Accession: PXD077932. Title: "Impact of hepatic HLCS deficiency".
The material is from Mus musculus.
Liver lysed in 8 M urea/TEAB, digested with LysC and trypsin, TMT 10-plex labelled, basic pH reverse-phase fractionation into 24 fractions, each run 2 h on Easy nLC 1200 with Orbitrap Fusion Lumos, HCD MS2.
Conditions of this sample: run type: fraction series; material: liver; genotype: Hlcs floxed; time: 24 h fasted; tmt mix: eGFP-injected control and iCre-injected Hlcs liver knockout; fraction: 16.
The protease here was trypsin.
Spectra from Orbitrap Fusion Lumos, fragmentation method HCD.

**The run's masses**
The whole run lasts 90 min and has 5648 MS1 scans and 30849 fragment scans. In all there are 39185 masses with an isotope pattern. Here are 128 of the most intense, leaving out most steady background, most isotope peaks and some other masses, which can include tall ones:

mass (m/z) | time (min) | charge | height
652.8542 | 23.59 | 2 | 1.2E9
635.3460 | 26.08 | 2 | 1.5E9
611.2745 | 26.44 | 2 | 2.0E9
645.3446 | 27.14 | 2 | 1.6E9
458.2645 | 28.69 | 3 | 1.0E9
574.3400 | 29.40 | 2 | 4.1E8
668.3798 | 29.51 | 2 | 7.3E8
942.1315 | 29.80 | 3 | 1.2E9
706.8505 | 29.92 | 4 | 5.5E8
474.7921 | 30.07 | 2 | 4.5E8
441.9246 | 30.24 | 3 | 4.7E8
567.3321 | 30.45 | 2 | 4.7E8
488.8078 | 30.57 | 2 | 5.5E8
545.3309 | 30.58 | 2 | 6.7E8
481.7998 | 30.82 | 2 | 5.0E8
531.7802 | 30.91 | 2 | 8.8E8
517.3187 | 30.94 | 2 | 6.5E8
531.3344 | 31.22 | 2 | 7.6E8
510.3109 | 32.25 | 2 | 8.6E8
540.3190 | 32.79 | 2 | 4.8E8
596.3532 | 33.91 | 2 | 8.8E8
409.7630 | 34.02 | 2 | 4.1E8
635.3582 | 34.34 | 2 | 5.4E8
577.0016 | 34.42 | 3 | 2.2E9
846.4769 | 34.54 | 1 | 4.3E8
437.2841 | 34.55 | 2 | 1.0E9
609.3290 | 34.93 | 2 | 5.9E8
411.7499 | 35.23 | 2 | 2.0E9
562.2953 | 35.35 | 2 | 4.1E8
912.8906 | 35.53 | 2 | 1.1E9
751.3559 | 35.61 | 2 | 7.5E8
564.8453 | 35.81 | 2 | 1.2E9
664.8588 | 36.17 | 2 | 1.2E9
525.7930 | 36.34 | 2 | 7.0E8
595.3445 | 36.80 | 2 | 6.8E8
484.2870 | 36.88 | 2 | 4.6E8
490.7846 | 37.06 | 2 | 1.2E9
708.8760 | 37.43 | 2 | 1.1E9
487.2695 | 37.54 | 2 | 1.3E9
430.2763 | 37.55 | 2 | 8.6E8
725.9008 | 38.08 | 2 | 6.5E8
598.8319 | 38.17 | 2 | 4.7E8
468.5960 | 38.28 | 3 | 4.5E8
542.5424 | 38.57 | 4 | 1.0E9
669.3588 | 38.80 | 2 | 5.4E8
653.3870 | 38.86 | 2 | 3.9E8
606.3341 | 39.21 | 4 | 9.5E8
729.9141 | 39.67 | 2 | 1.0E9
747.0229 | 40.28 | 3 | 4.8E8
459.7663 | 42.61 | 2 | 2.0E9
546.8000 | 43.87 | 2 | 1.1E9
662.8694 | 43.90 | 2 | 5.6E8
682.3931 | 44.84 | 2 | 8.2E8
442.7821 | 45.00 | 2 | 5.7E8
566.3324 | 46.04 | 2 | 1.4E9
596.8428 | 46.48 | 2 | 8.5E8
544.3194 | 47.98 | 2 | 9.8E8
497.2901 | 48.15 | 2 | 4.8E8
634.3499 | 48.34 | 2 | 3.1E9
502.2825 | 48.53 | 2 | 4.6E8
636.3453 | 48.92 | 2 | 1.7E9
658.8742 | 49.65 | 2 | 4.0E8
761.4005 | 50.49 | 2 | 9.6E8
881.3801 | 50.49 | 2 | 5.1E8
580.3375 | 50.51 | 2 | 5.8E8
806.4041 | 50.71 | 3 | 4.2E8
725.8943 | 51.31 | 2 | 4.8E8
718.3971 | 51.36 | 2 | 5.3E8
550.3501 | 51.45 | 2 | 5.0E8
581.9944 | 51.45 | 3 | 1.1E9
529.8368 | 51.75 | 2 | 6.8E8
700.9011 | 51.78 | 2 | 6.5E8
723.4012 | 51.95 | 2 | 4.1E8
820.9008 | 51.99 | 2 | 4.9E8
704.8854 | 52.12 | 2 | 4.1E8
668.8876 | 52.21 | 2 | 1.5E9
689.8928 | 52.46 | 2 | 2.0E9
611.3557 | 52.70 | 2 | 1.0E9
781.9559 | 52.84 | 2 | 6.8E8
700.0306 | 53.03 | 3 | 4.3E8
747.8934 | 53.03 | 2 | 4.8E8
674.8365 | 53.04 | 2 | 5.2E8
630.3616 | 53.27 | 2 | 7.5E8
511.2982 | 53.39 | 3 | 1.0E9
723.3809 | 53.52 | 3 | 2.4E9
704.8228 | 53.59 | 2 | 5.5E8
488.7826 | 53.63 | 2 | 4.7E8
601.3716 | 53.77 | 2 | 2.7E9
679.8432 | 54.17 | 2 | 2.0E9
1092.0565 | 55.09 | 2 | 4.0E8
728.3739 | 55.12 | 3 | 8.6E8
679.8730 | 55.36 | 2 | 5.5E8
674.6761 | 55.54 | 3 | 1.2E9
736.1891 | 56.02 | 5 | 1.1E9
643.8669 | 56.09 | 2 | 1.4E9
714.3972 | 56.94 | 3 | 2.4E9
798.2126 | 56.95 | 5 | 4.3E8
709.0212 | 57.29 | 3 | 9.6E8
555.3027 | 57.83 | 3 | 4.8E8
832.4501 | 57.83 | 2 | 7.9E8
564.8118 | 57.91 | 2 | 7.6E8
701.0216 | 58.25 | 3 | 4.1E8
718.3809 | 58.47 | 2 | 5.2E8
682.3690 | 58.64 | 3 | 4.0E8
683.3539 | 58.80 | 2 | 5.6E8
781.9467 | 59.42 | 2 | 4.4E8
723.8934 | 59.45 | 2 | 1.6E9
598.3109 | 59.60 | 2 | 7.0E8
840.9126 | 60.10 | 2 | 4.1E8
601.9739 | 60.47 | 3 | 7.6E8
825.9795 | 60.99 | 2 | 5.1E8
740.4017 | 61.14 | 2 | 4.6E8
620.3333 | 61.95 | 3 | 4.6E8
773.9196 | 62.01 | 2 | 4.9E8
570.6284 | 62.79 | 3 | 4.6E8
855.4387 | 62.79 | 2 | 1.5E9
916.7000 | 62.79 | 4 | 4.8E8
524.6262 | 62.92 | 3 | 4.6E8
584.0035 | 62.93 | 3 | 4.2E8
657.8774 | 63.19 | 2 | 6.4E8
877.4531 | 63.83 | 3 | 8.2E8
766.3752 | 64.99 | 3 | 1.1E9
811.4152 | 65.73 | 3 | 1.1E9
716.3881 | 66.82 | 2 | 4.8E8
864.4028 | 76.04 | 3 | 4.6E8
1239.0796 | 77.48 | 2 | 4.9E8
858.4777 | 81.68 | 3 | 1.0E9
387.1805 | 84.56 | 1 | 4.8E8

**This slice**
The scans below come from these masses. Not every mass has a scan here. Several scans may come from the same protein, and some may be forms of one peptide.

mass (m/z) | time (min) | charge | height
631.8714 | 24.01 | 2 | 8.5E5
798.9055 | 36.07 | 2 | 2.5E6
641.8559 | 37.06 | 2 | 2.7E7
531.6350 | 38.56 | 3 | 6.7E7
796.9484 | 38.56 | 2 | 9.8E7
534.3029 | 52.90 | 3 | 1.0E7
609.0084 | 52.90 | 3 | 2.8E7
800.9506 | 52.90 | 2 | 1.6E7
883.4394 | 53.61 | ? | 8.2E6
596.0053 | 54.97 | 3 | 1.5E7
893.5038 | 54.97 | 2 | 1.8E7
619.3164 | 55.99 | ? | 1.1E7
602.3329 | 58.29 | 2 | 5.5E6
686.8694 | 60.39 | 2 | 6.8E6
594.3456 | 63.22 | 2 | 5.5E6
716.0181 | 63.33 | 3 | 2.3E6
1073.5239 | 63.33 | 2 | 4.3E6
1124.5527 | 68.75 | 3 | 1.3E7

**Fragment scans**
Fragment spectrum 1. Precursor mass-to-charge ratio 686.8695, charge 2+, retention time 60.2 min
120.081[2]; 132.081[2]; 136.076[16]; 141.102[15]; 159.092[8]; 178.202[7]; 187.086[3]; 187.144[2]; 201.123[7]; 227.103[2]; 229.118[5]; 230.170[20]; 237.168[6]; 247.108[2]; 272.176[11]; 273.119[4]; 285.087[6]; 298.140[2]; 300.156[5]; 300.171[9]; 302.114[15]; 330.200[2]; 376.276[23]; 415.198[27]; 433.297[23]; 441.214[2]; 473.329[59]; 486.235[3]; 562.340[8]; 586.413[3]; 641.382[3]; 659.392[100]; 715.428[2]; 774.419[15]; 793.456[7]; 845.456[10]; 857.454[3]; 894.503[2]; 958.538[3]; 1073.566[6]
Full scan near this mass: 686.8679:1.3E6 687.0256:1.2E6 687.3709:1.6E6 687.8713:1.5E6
Matched peaks: 376.28 [y1] | 433.30 [y2] | 562.34 [y3] | 659.39 [y4] | 774.42 [y5] | 845.46 [y6] | 958.54 [y7] | 1073.57 [y8] | 300.17 [b2] | 415.20 [b3] | 641.38 [y4-H2O] | 272.18 [a2] | 201.12 [int DL-CO] | 227.10 [int PE] | 229.12 [int DL] | 300.16 [int DLA] | 302.11 [int WD] | 486.24 [int WDLA] | 159.09 [imm(W)] | 230.17 [cleaved tag]
Rank 1: IWDLADPEGK[+229.1629], 99%
Source protein: Epidermal growth factor receptor substrate 15-like 1 (Eps15l1, Q60902)

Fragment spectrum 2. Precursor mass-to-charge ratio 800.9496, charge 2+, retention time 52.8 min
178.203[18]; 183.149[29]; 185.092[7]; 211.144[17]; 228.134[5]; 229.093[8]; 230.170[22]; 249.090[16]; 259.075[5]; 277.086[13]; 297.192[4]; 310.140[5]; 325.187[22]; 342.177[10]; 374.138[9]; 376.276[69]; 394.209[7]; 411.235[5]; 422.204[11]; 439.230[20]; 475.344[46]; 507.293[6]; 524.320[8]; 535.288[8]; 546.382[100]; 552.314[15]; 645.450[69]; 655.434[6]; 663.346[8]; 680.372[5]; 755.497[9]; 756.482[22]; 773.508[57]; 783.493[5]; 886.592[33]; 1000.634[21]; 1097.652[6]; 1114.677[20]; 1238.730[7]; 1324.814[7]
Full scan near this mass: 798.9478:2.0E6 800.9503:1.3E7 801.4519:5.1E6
Matched peaks: 376.28 [y1] | 475.34 [y2] | 546.38 [y3] | 645.45 [y4] | 773.51 [y5] | 886.59 [y6] | 1000.63 [y7] | 1114.68 [y8] | 1324.81 [y10] | 277.09 [b2] | 374.14 [b3] | 756.48 [y5-NH3] | 1097.65 [y8-NH3] | 259.08 [b2-H2O] | 310.14 [b3-CH4SO] | 249.09 [a2] | 183.15 [int PL-CO] | 211.14 [int PL] | 228.13 [int LN] | 229.09 [int NN] | 325.19 [int PLN] | 342.18 [int LNN] | 439.23 [int PLNN] | 552.31 [int PLNNL] | 680.37 [int PLNNLQ] | 230.17 [cleaved tag]
Rank 1: M[+15.9949]EPLNNLQVAVK[+229.1629], 99%
Source protein: AP-1 complex subunit beta-1 (Ap1b1, O35643) (or a close relative)

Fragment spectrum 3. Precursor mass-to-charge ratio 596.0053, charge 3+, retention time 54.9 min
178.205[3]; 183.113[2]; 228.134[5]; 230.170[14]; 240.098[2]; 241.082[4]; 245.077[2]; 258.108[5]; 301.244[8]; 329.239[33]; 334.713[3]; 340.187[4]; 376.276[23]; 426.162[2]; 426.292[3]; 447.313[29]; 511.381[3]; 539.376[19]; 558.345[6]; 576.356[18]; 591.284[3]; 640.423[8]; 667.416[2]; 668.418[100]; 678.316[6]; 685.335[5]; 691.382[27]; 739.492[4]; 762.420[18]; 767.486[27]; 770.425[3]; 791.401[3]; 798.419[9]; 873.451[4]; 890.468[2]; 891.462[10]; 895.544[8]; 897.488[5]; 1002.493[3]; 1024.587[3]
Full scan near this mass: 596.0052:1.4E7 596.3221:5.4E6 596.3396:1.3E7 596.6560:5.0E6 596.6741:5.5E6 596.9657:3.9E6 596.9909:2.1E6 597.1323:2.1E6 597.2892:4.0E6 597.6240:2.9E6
Matched peaks: 376.28 [y1] | 447.31 [y2] | 576.36 [y3] | 691.38 [y4] | 762.42 [y5] | 891.46 [y6] | 329.24 [b1] | 426.29 [b2] | 539.38 [b3] | 668.42 [b4] | 767.49 [b5] | 895.54 [b6] | 1024.59 [b7] | 558.35 [y3-H2O] | 873.45 [y6-H2O] | 1002.49 [y7-NH3] | 301.24 [a1] | 511.38 [a3] | 640.42 [a4] | 739.49 [a5] | 228.13 [int VQ] | 240.10 [int QE-H2O] | 245.08 [int DE] | 258.11 [int QE] | 340.19 [int PLE] | 230.17 [cleaved tag]
Rank 1: [+229.1629]-VPLEVQEADEAK[+229.1629], 99%
Source protein: Valine--tRNA ligase (Vars1, Q9Z1Q9)
Probable co-eluting peptide: [+229.1629]-EPDGGLVVLSGGGTSGR [z=3] - 591.28 [y7] | 678.32 [y8] | 685.34 [b5] | 791.40 [y9] | 798.42 [b6] | 890.47 [y10] | 897.49 [b7]

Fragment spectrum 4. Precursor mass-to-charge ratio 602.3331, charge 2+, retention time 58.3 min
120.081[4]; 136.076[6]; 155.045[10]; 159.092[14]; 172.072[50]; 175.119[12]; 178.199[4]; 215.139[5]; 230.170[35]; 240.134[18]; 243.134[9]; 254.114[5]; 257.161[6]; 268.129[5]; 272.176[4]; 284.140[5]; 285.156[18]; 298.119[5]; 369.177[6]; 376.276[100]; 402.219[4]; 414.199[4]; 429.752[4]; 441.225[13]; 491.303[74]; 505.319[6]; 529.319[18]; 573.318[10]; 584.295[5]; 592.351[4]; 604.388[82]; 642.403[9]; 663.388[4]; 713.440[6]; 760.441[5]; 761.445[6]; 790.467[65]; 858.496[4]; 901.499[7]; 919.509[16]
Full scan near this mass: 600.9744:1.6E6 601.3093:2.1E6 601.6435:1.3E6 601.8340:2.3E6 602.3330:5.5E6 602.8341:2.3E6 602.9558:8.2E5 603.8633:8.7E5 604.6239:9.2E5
Matched peaks: 376.28 [y1] | 491.30 [y2] | 604.39 [y3] | 790.47 [y4] | 919.51 [y5] | 172.07 [b2] | 285.16 [b3] | 414.20 [b4] | 901.50 [y5-H2O] | 155.05 [b2-NH3] | 268.13 [b3-NH3] | 257.16 [a3] | 215.14 [int LE-CO] | 243.13 [int LE] | 159.09 [imm(W)] | 230.17 [cleaved tag]
Rank 1: GNLEWLDK[+229.1629], 99%
Source protein: Vacuolar protein-sorting-associated protein 25 (Vps25, Q9CQ80)

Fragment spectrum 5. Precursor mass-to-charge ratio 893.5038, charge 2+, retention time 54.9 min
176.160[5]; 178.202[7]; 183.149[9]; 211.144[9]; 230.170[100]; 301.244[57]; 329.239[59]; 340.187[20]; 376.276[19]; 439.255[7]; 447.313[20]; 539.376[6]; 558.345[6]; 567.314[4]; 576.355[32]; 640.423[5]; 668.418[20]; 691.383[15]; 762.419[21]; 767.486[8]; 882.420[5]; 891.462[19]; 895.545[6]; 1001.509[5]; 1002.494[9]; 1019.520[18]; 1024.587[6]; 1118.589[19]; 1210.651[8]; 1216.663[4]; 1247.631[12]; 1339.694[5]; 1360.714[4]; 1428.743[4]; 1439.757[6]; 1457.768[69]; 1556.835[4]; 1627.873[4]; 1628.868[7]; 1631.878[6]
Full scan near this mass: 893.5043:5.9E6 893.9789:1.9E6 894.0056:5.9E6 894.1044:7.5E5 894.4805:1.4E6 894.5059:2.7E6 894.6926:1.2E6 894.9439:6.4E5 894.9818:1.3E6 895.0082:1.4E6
Same neutral mass as scan 3, in a different charge state and at about the same time. The peaks in common include that scan's b6, b7, y1, y2, y3, y4, y5 and y6.
Matched peaks: 376.28 [y1] | 447.31 [y2] | 576.36 [y3] | 691.38 [y4] | 762.42 [y5] | 891.46 [y6] | 1019.52 [y7] | 1118.59 [y8] | 1247.63 [y9] | 1360.71 [y10] | 1457.77 [y11] | 329.24 [b1] | 539.38 [b3] | 668.42 [b4] | 767.49 [b5] | 895.55 [b6] | 1024.59 [b7] | 1210.65 [b9] | 1339.69 [b10] | 558.35 [y3-H2O] | 1001.51 [y7-H2O] | 1002.49 [y7-NH3] | 1439.76 [y11-H2O] | 301.24 [a1] | 640.42 [a4] | 183.15 [int PL-CO] | 211.14 [int PL] | 340.19 [int PLE] | 439.26 [int PLEV] | 567.31 [int PLEVQ] | 230.17 [cleaved tag]
Rank 1: [+229.1629]-VPLEVQEADEAK[+229.1629], 99%
Source protein: Valine--tRNA ligase (Vars1, Q9Z1Q9)

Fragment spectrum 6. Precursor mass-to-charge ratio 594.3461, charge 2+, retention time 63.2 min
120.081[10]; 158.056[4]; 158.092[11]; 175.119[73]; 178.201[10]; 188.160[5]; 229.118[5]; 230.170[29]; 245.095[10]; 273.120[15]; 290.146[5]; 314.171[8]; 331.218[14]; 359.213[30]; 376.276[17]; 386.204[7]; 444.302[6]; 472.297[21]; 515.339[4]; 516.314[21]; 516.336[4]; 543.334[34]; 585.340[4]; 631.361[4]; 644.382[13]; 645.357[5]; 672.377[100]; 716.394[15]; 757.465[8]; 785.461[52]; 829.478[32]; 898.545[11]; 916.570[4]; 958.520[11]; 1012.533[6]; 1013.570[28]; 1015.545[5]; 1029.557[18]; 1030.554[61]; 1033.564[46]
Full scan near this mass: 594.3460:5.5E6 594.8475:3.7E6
Matched peaks: 175.12 [y1] | 290.15 [y2] | 516.31 [y4] | 645.36 [y5] | 716.39 [y6] | 829.48 [y7] | 359.21 [b1] | 472.30 [b2] | 543.33 [b3] | 672.38 [b4] | 785.46 [b5] | 898.55 [b6] | 1013.57 [b7] | 158.09 [y1-NH3] | 273.12 [y2-NH3] | 386.20 [y3-NH3] | 331.22 [a1] | 444.30 [a2] | 515.34 [a3] | 644.38 [a4] | 757.47 [a5] | 585.34 [prec-H2O 2+] | 229.12 [int LD] | 314.17 [int LAE] | 230.17 [cleaved tag]
Rank 1: [+229.1629]-ELAELLDR, 99%
Source protein: Sterol O-acyltransferase 2 (Soat2, O88908)

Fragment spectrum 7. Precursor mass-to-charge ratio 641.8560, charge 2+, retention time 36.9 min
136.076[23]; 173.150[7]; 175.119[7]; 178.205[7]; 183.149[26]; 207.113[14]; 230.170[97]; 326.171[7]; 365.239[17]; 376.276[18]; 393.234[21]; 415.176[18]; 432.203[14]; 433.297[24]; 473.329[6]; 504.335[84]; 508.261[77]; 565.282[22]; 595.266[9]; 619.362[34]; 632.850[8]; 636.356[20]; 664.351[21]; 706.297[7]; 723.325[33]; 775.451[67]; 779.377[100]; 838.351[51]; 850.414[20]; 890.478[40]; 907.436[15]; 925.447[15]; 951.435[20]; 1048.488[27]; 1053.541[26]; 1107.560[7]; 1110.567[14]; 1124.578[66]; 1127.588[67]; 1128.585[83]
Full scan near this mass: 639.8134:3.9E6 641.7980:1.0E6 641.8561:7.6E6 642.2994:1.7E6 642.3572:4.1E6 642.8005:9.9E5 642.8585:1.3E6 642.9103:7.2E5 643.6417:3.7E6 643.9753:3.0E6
Matched peaks: 376.28 [y1] | 433.30 [y2] | 504.34 [y3] | 619.36 [y4] | 775.45 [y6] | 890.48 [y7] | 393.23 [b1] | 508.26 [b2] | 565.28 [b3] | 664.35 [b4] | 779.38 [b5] | 850.41 [b6] | 907.44 [b7] | 365.24 [a1] | 636.36 [a4] | 632.85 [prec-H2O 2+] | 136.08 [imm(Y)] | 230.17 [cleaved tag]
Rank 1: [+229.1629]-YDGVDAGK[+229.1629], 99%
Source protein: Hydroxymethylglutaryl-CoA synthase, cytoplasmic (Hmgcs1, Q8JZK9)

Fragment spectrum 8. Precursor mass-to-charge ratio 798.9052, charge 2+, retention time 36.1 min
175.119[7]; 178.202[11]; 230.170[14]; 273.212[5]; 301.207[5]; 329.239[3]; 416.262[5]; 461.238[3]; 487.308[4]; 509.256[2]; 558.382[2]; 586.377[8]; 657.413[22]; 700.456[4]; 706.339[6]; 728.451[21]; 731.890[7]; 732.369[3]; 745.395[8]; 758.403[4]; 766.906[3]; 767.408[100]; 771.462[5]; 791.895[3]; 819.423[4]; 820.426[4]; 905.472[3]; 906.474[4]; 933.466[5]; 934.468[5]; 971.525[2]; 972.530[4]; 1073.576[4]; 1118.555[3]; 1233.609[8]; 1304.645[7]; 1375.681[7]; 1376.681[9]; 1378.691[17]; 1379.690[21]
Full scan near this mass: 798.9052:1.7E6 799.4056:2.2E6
Matched peaks: 175.12 [y1] | 416.26 [y3] | 301.21 [b1] | 461.24 [b2] | 706.34 [b5] | 819.42 [b6] | 933.47 [b7] | 971.53 [y9-CH4SO] | 509.26 [y9-H2O 2+] | 1118.56 [y10-H2O] | 273.21 [a1] | 905.47 [a7] | 766.91 [prec-CH4SO 2+] | 230.17 [cleaved tag] | 820.43 [b6 13C] | 934.47 [b7 13C]
Rank 1: [+229.1629]-AC[+57.0215]TGSLNM[+15.9949]TLQR, 90%
Source protein: PDZ and LIM domain protein 5 (Pdlim5, Q8CI51)

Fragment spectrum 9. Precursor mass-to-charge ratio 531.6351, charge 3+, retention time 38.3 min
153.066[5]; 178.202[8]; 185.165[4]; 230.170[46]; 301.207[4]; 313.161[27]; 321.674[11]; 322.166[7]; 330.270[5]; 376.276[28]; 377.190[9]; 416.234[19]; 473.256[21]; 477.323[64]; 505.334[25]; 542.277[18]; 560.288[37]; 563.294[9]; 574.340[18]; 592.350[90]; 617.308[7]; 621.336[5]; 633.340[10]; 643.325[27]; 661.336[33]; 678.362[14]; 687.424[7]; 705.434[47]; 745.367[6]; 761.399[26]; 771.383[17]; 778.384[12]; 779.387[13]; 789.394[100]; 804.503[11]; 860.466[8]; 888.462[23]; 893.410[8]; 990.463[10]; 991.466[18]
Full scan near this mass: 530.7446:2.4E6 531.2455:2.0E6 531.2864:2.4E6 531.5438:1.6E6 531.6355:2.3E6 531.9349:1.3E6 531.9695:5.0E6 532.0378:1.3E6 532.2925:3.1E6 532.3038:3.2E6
Matched peaks: 376.28 [y1] | 477.32 [y2] | 592.35 [y3] | 705.43 [y4] | 804.50 [y5] | 301.21 [b1] | 416.23 [b2] | 473.26 [b3] | 560.29 [b4] | 661.34 [b5] | 789.39 [b6] | 888.46 [b7] | 574.34 [y3-H2O] | 687.42 [y4-H2O] | 542.28 [b4-H2O] | 643.33 [b5-H2O] | 771.38 [b6-H2O] | 633.34 [a5] | 761.40 [a6] | 860.47 [a7] | 230.17 [cleaved tag]
Rank 1: [+229.1629]-ADGSTQVIDTK[+229.1629], 99%
Source protein: Dihydrolipoyl dehydrogenase, mitochondrial (Dld, O08749)

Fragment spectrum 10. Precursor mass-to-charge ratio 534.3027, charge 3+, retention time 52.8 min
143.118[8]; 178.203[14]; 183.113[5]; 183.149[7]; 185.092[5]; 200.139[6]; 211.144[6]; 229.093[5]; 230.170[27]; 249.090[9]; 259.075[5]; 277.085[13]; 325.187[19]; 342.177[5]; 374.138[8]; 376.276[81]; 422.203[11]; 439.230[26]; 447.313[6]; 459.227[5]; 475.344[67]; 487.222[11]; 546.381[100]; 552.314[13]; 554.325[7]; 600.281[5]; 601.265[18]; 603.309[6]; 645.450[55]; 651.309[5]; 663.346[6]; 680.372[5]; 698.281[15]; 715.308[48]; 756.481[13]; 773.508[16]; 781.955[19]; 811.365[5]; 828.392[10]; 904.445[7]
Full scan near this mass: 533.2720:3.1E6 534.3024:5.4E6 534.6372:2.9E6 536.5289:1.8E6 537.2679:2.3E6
The same neutral mass as scan 2, in a different charge state and at about the same time. Shared peaks include scan 2's b2, b3, y1, y2, y3, y4 and y5.
Matched peaks: 376.28 [y1] | 475.34 [y2] | 546.38 [y3] | 645.45 [y4] | 773.51 [y5] | 277.09 [b2] | 374.14 [b3] | 487.22 [b4] | 601.27 [b5] | 715.31 [b6] | 828.39 [b7] | 756.48 [y5-NH3] | 259.08 [b2-H2O] | 651.31 [b6-CH4SO] | 698.28 [b6-NH3] | 811.37 [b7-NH3] | 249.09 [a2] | 459.23 [a4] | 183.15 [int PL-CO] | 211.14 [int PL] | 229.09 [int NN] | 325.19 [int PLN] | 342.18 [int LNN] | 439.23 [int PLNN] | 552.31 [int PLNNL] | 680.37 [int PLNNLQ] | 230.17 [cleaved tag]
Rank 1: M[+15.9949]EPLNNLQVAVK[+229.1629], 99%
Source protein: AP-1 complex subunit beta-1 (Ap1b1, O35643) (or a close relative)

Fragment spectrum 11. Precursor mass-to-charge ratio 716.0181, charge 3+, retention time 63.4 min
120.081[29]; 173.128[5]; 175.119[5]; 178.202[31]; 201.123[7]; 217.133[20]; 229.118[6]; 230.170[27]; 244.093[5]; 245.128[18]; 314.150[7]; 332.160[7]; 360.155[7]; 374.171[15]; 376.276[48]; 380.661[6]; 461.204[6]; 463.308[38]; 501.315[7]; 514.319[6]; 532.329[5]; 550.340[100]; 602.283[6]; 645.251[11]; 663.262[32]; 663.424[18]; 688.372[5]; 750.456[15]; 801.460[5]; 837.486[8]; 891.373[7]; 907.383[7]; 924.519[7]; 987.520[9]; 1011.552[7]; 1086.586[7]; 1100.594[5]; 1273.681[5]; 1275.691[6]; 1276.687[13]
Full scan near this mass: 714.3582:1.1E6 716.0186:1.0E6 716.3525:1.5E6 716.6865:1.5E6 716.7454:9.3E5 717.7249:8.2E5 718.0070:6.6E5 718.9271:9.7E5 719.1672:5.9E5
Matched peaks: 376.28 [y1] | 463.31 [y2] | 550.34 [y3] | 663.42 [y4] | 750.46 [y5] | 837.49 [y6] | 924.52 [y7] | 1011.55 [y8] | 229.12 [b2] | 602.28 [b5] | 891.37 [b8] | 532.33 [y3-H2O] | 201.12 [a2] | 217.13 [int PF-CO] | 245.13 [int PF] | 314.15 [int PFS-H2O] | 332.16 [int PFS] | 360.16 [int DPF] | 374.17 [int PFE] | 461.20 [int PFES] | 663.26 [int PFESSD] | 120.08 [imm(F)] | 230.17 [cleaved tag]
Rank 1: LDPFESSDPFSSSSISSK[+229.1629], 99%
Source protein: Epidermal growth factor receptor substrate 15-like 1 (Eps15l1, Q60902)

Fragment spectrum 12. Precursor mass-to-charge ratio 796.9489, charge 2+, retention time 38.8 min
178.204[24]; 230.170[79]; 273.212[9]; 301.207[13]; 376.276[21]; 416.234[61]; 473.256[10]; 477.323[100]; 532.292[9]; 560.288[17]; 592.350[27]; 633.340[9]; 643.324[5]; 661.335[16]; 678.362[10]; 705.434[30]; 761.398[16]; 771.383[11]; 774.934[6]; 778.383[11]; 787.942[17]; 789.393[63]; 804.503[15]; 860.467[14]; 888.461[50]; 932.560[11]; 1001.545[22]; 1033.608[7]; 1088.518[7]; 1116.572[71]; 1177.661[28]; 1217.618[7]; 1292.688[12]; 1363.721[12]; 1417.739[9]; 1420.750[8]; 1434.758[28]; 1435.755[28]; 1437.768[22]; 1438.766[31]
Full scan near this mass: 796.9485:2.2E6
The same neutral mass as scan 9, at another charge and at about the same time. The peaks in common include scan 9's b5, b6, b7, y1, y2, y3, y4 and y5.
Matched peaks: 376.28 [y1] | 477.32 [y2] | 592.35 [y3] | 705.43 [y4] | 804.50 [y5] | 932.56 [y6] | 1033.61 [y7] | 1177.66 [y9] | 1292.69 [y10] | 301.21 [b1] | 416.23 [b2] | 473.26 [b3] | 560.29 [b4] | 661.34 [b5] | 789.39 [b6] | 888.46 [b7] | 1001.55 [b8] | 1116.57 [b9] | 1217.62 [b10] | 643.32 [b5-H2O] | 771.38 [b6-H2O] | 273.21 [a1] | 532.29 [a4] | 633.34 [a5] | 761.40 [a6] | 860.47 [a7] | 787.94 [prec-H2O 2+] | 230.17 [cleaved tag]
Rank 1: [+229.1629]-ADGSTQVIDTK[+229.1629], 99%
Source protein: Dihydrolipoyl dehydrogenase, mitochondrial (Dld, O08749)

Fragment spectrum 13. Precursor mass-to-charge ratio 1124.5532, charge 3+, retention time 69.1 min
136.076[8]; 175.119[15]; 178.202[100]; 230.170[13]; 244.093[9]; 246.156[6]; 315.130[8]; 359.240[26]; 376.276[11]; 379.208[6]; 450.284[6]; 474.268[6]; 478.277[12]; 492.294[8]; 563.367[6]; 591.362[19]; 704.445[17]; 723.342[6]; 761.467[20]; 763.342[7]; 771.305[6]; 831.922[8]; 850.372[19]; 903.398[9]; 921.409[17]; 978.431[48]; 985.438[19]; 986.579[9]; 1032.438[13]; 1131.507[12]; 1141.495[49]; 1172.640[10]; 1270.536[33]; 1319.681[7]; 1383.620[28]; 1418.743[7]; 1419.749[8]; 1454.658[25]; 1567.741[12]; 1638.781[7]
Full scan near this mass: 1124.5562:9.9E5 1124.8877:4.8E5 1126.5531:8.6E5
Matched peaks: 175.12 [y1] | 246.16 [y2] | 359.24 [y3] | 474.27 [y4] | 763.34 [y6] | 850.37 [y7] | 921.41 [y8] | 978.43 [y9] | 1141.50 [y10] | 1270.54 [y11] | 1383.62 [y12] | 1454.66 [y13] | 1567.74 [y14] | 1638.78 [y15] | 1419.75 [b13] | 831.92 [b15 2+] | 903.40 [y8-H2O] | 244.09 [int NE] | 315.13 [int NEA] | 136.08 [imm(Y)] | 230.17 [cleaved tag]
Rank 1: [+229.1629]-GAHILGPGAGEMVNEAALALEYGASC[+57.0215]EDIAR, 99%
Source protein: Dihydrolipoyl dehydrogenase, mitochondrial (Dld, O08749)

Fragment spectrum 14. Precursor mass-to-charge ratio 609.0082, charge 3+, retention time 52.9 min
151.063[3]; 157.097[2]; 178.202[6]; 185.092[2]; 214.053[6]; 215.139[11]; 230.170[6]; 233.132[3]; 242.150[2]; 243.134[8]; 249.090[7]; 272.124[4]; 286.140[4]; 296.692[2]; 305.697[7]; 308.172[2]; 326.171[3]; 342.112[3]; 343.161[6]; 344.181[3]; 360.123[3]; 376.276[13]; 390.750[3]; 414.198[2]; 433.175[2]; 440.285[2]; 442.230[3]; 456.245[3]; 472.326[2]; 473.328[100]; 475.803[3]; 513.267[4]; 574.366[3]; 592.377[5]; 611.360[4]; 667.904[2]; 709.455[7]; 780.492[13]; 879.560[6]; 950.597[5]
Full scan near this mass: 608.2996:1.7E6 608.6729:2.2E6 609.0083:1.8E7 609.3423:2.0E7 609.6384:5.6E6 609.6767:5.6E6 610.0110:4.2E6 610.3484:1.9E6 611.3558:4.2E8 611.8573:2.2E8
Matched peaks: 376.28 [y1] | 473.33 [y2] | 305.70 [y3 2+] | 709.46 [y4] | 780.49 [y5] | 390.75 [y5 2+] | 879.56 [y6] | 440.29 [y6 2+] | 950.60 [y7] | 475.80 [y7 2+] | 611.36 [y10 2+] | 667.90 [y11 2+] | 243.13 [b2] | 344.18 [b3] | 592.38 [y3-H2O] | 326.17 [b3-H2O] | 215.14 [a2] | 242.15 [int AVA] | 249.09 [int TM[+15.9949]] | 272.12 [int GDV] | 286.14 [int LGD] | 308.17 [int AVH] | 343.16 [int GDVA] | 433.18 [int M[+15.9949]LGD] | 230.17 [cleaved tag]
Rank 1: IETM[+15.9949]LGDVAVAVHPK[+229.1629], 99%
Source protein: Valine--tRNA ligase (Vars1, Q9Z1Q9)

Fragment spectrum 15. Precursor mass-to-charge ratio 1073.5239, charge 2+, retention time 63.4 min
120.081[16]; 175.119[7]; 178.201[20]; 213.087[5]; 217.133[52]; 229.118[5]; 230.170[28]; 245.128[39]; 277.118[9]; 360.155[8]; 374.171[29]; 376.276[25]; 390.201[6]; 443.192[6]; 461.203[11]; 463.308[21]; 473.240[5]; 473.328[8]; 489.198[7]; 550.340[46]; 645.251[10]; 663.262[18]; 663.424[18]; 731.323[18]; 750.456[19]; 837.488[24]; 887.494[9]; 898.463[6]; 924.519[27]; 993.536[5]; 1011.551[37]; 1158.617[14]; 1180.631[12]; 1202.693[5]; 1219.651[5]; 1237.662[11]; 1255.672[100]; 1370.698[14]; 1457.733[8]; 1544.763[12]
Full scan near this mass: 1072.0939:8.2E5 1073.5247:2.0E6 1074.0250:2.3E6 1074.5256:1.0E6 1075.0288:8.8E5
Same neutral mass as scan 11, in a different charge state and at about the same time. Shared peaks include that scan's y1, y2, y3, y4, y5, y6, y7 and y8.
Matched peaks: 376.28 [y1] | 463.31 [y2] | 550.34 [y3] | 663.42 [y4] | 750.46 [y5] | 837.49 [y6] | 924.52 [y7] | 1011.55 [y8] | 1158.62 [y9] | 1255.67 [y10] | 1370.70 [y11] | 1457.73 [y12] | 1544.76 [y13] | 229.12 [b2] | 473.24 [b4] | 993.54 [y8-H2O] | 1237.66 [y10-H2O] | 213.09 [int DP] | 217.13 [int PF-CO] | 245.13 [int PF] | 277.12 [int FE] | 360.16 [int DPF] | 374.17 [int PFE] | 461.20 [int PFES] | 489.20 [int DPFE] | 663.26 [int PFESSD] | 120.08 [imm(F)] | 230.17 [cleaved tag]
Rank 1: LDPFESSDPFSSSSISSK[+229.1629], 99%
Source protein: Epidermal growth factor receptor substrate 15-like 1 (Eps15l1, Q60902)

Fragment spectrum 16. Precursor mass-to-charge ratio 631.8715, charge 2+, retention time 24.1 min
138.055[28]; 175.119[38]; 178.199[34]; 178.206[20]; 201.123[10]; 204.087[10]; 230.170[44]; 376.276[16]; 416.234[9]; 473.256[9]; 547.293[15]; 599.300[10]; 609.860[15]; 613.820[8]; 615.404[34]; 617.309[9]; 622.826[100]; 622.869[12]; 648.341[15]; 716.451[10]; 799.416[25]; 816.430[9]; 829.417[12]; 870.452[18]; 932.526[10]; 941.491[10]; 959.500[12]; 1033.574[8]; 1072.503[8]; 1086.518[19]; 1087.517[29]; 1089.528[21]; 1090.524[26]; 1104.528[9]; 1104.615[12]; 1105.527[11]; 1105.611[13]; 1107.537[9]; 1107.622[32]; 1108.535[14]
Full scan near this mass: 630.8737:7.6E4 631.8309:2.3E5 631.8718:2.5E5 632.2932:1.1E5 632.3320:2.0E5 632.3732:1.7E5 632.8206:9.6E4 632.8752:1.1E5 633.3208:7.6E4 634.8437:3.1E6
Matched peaks: 376.28 [y1] | 615.40 [y4] | 716.45 [y5] | 932.53 [y7] | 547.29 [b3] | 648.34 [b4] | 816.43 [b6] | 622.87 [prec-H2O 2+] | 230.17 [cleaved tag]
Rank 1: [+229.1629]-TSETPAAK[+229.1629], 99%
Source protein: General transcription factor IIF subunit 1 (Gtf2f1, Q3THK3)

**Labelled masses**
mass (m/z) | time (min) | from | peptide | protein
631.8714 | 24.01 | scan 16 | [+229.1629]-TSETPAAK[+229.1629] | Gtf2f1
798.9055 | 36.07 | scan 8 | [+229.1629]-AC[+57.0215]TGSLNM[+15.9949]TLQR | Pdlim5
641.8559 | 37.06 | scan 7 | [+229.1629]-YDGVDAGK[+229.1629] | Hmgcs1
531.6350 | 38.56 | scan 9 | [+229.1629]-ADGSTQVIDTK[+229.1629] | Dld
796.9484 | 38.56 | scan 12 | [+229.1629]-ADGSTQVIDTK[+229.1629] | Dld
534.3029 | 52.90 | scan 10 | M[+15.9949]EPLNNLQVAVK[+229.1629] | Ap1b1 (or a close relative)
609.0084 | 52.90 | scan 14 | IETM[+15.9949]LGDVAVAVHPK[+229.1629] | Vars1
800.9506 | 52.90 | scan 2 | M[+15.9949]EPLNNLQVAVK[+229.1629] | Ap1b1 (or a close relative)
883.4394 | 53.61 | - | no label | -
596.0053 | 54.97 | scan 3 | [+229.1629]-VPLEVQEADEAK[+229.1629] | Vars1
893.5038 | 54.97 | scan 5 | [+229.1629]-VPLEVQEADEAK[+229.1629] | Vars1
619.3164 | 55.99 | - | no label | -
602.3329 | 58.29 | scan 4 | GNLEWLDK[+229.1629] | Vps25
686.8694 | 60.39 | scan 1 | IWDLADPEGK[+229.1629] | Eps15l1
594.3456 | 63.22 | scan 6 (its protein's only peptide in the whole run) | [+229.1629]-ELAELLDR | Soat2 (rests on one peptide)
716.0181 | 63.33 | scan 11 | LDPFESSDPFSSSSISSK[+229.1629] | Eps15l1
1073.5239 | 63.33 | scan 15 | LDPFESSDPFSSSSISSK[+229.1629] | Eps15l1
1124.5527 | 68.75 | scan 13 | [+229.1629]-GAHILGPGAGEMVNEAALALEYGASC[+57.0215]EDIAR | Dld

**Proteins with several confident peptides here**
- Scans 1, 11 and 15: 2 peptides of Epidermal growth factor receptor substrate 15-like 1 (Eps15l1, Q60902). These scans cover residues 56-65 and 700-717 of its 907 residues.
- Scans 3, 5 and 14: 2 peptides of Valine--tRNA ligase (Vars1, Q9Z1Q9). These scans cover residues 537-551 and 1230-1241 of its 1263 residues.
- Scans 9, 12 and 13: 2 peptides of Dihydrolipoyl dehydrogenase, mitochondrial (Dld, O08749). These scans cover residues 167-177 and 452-482 of its 509 residues.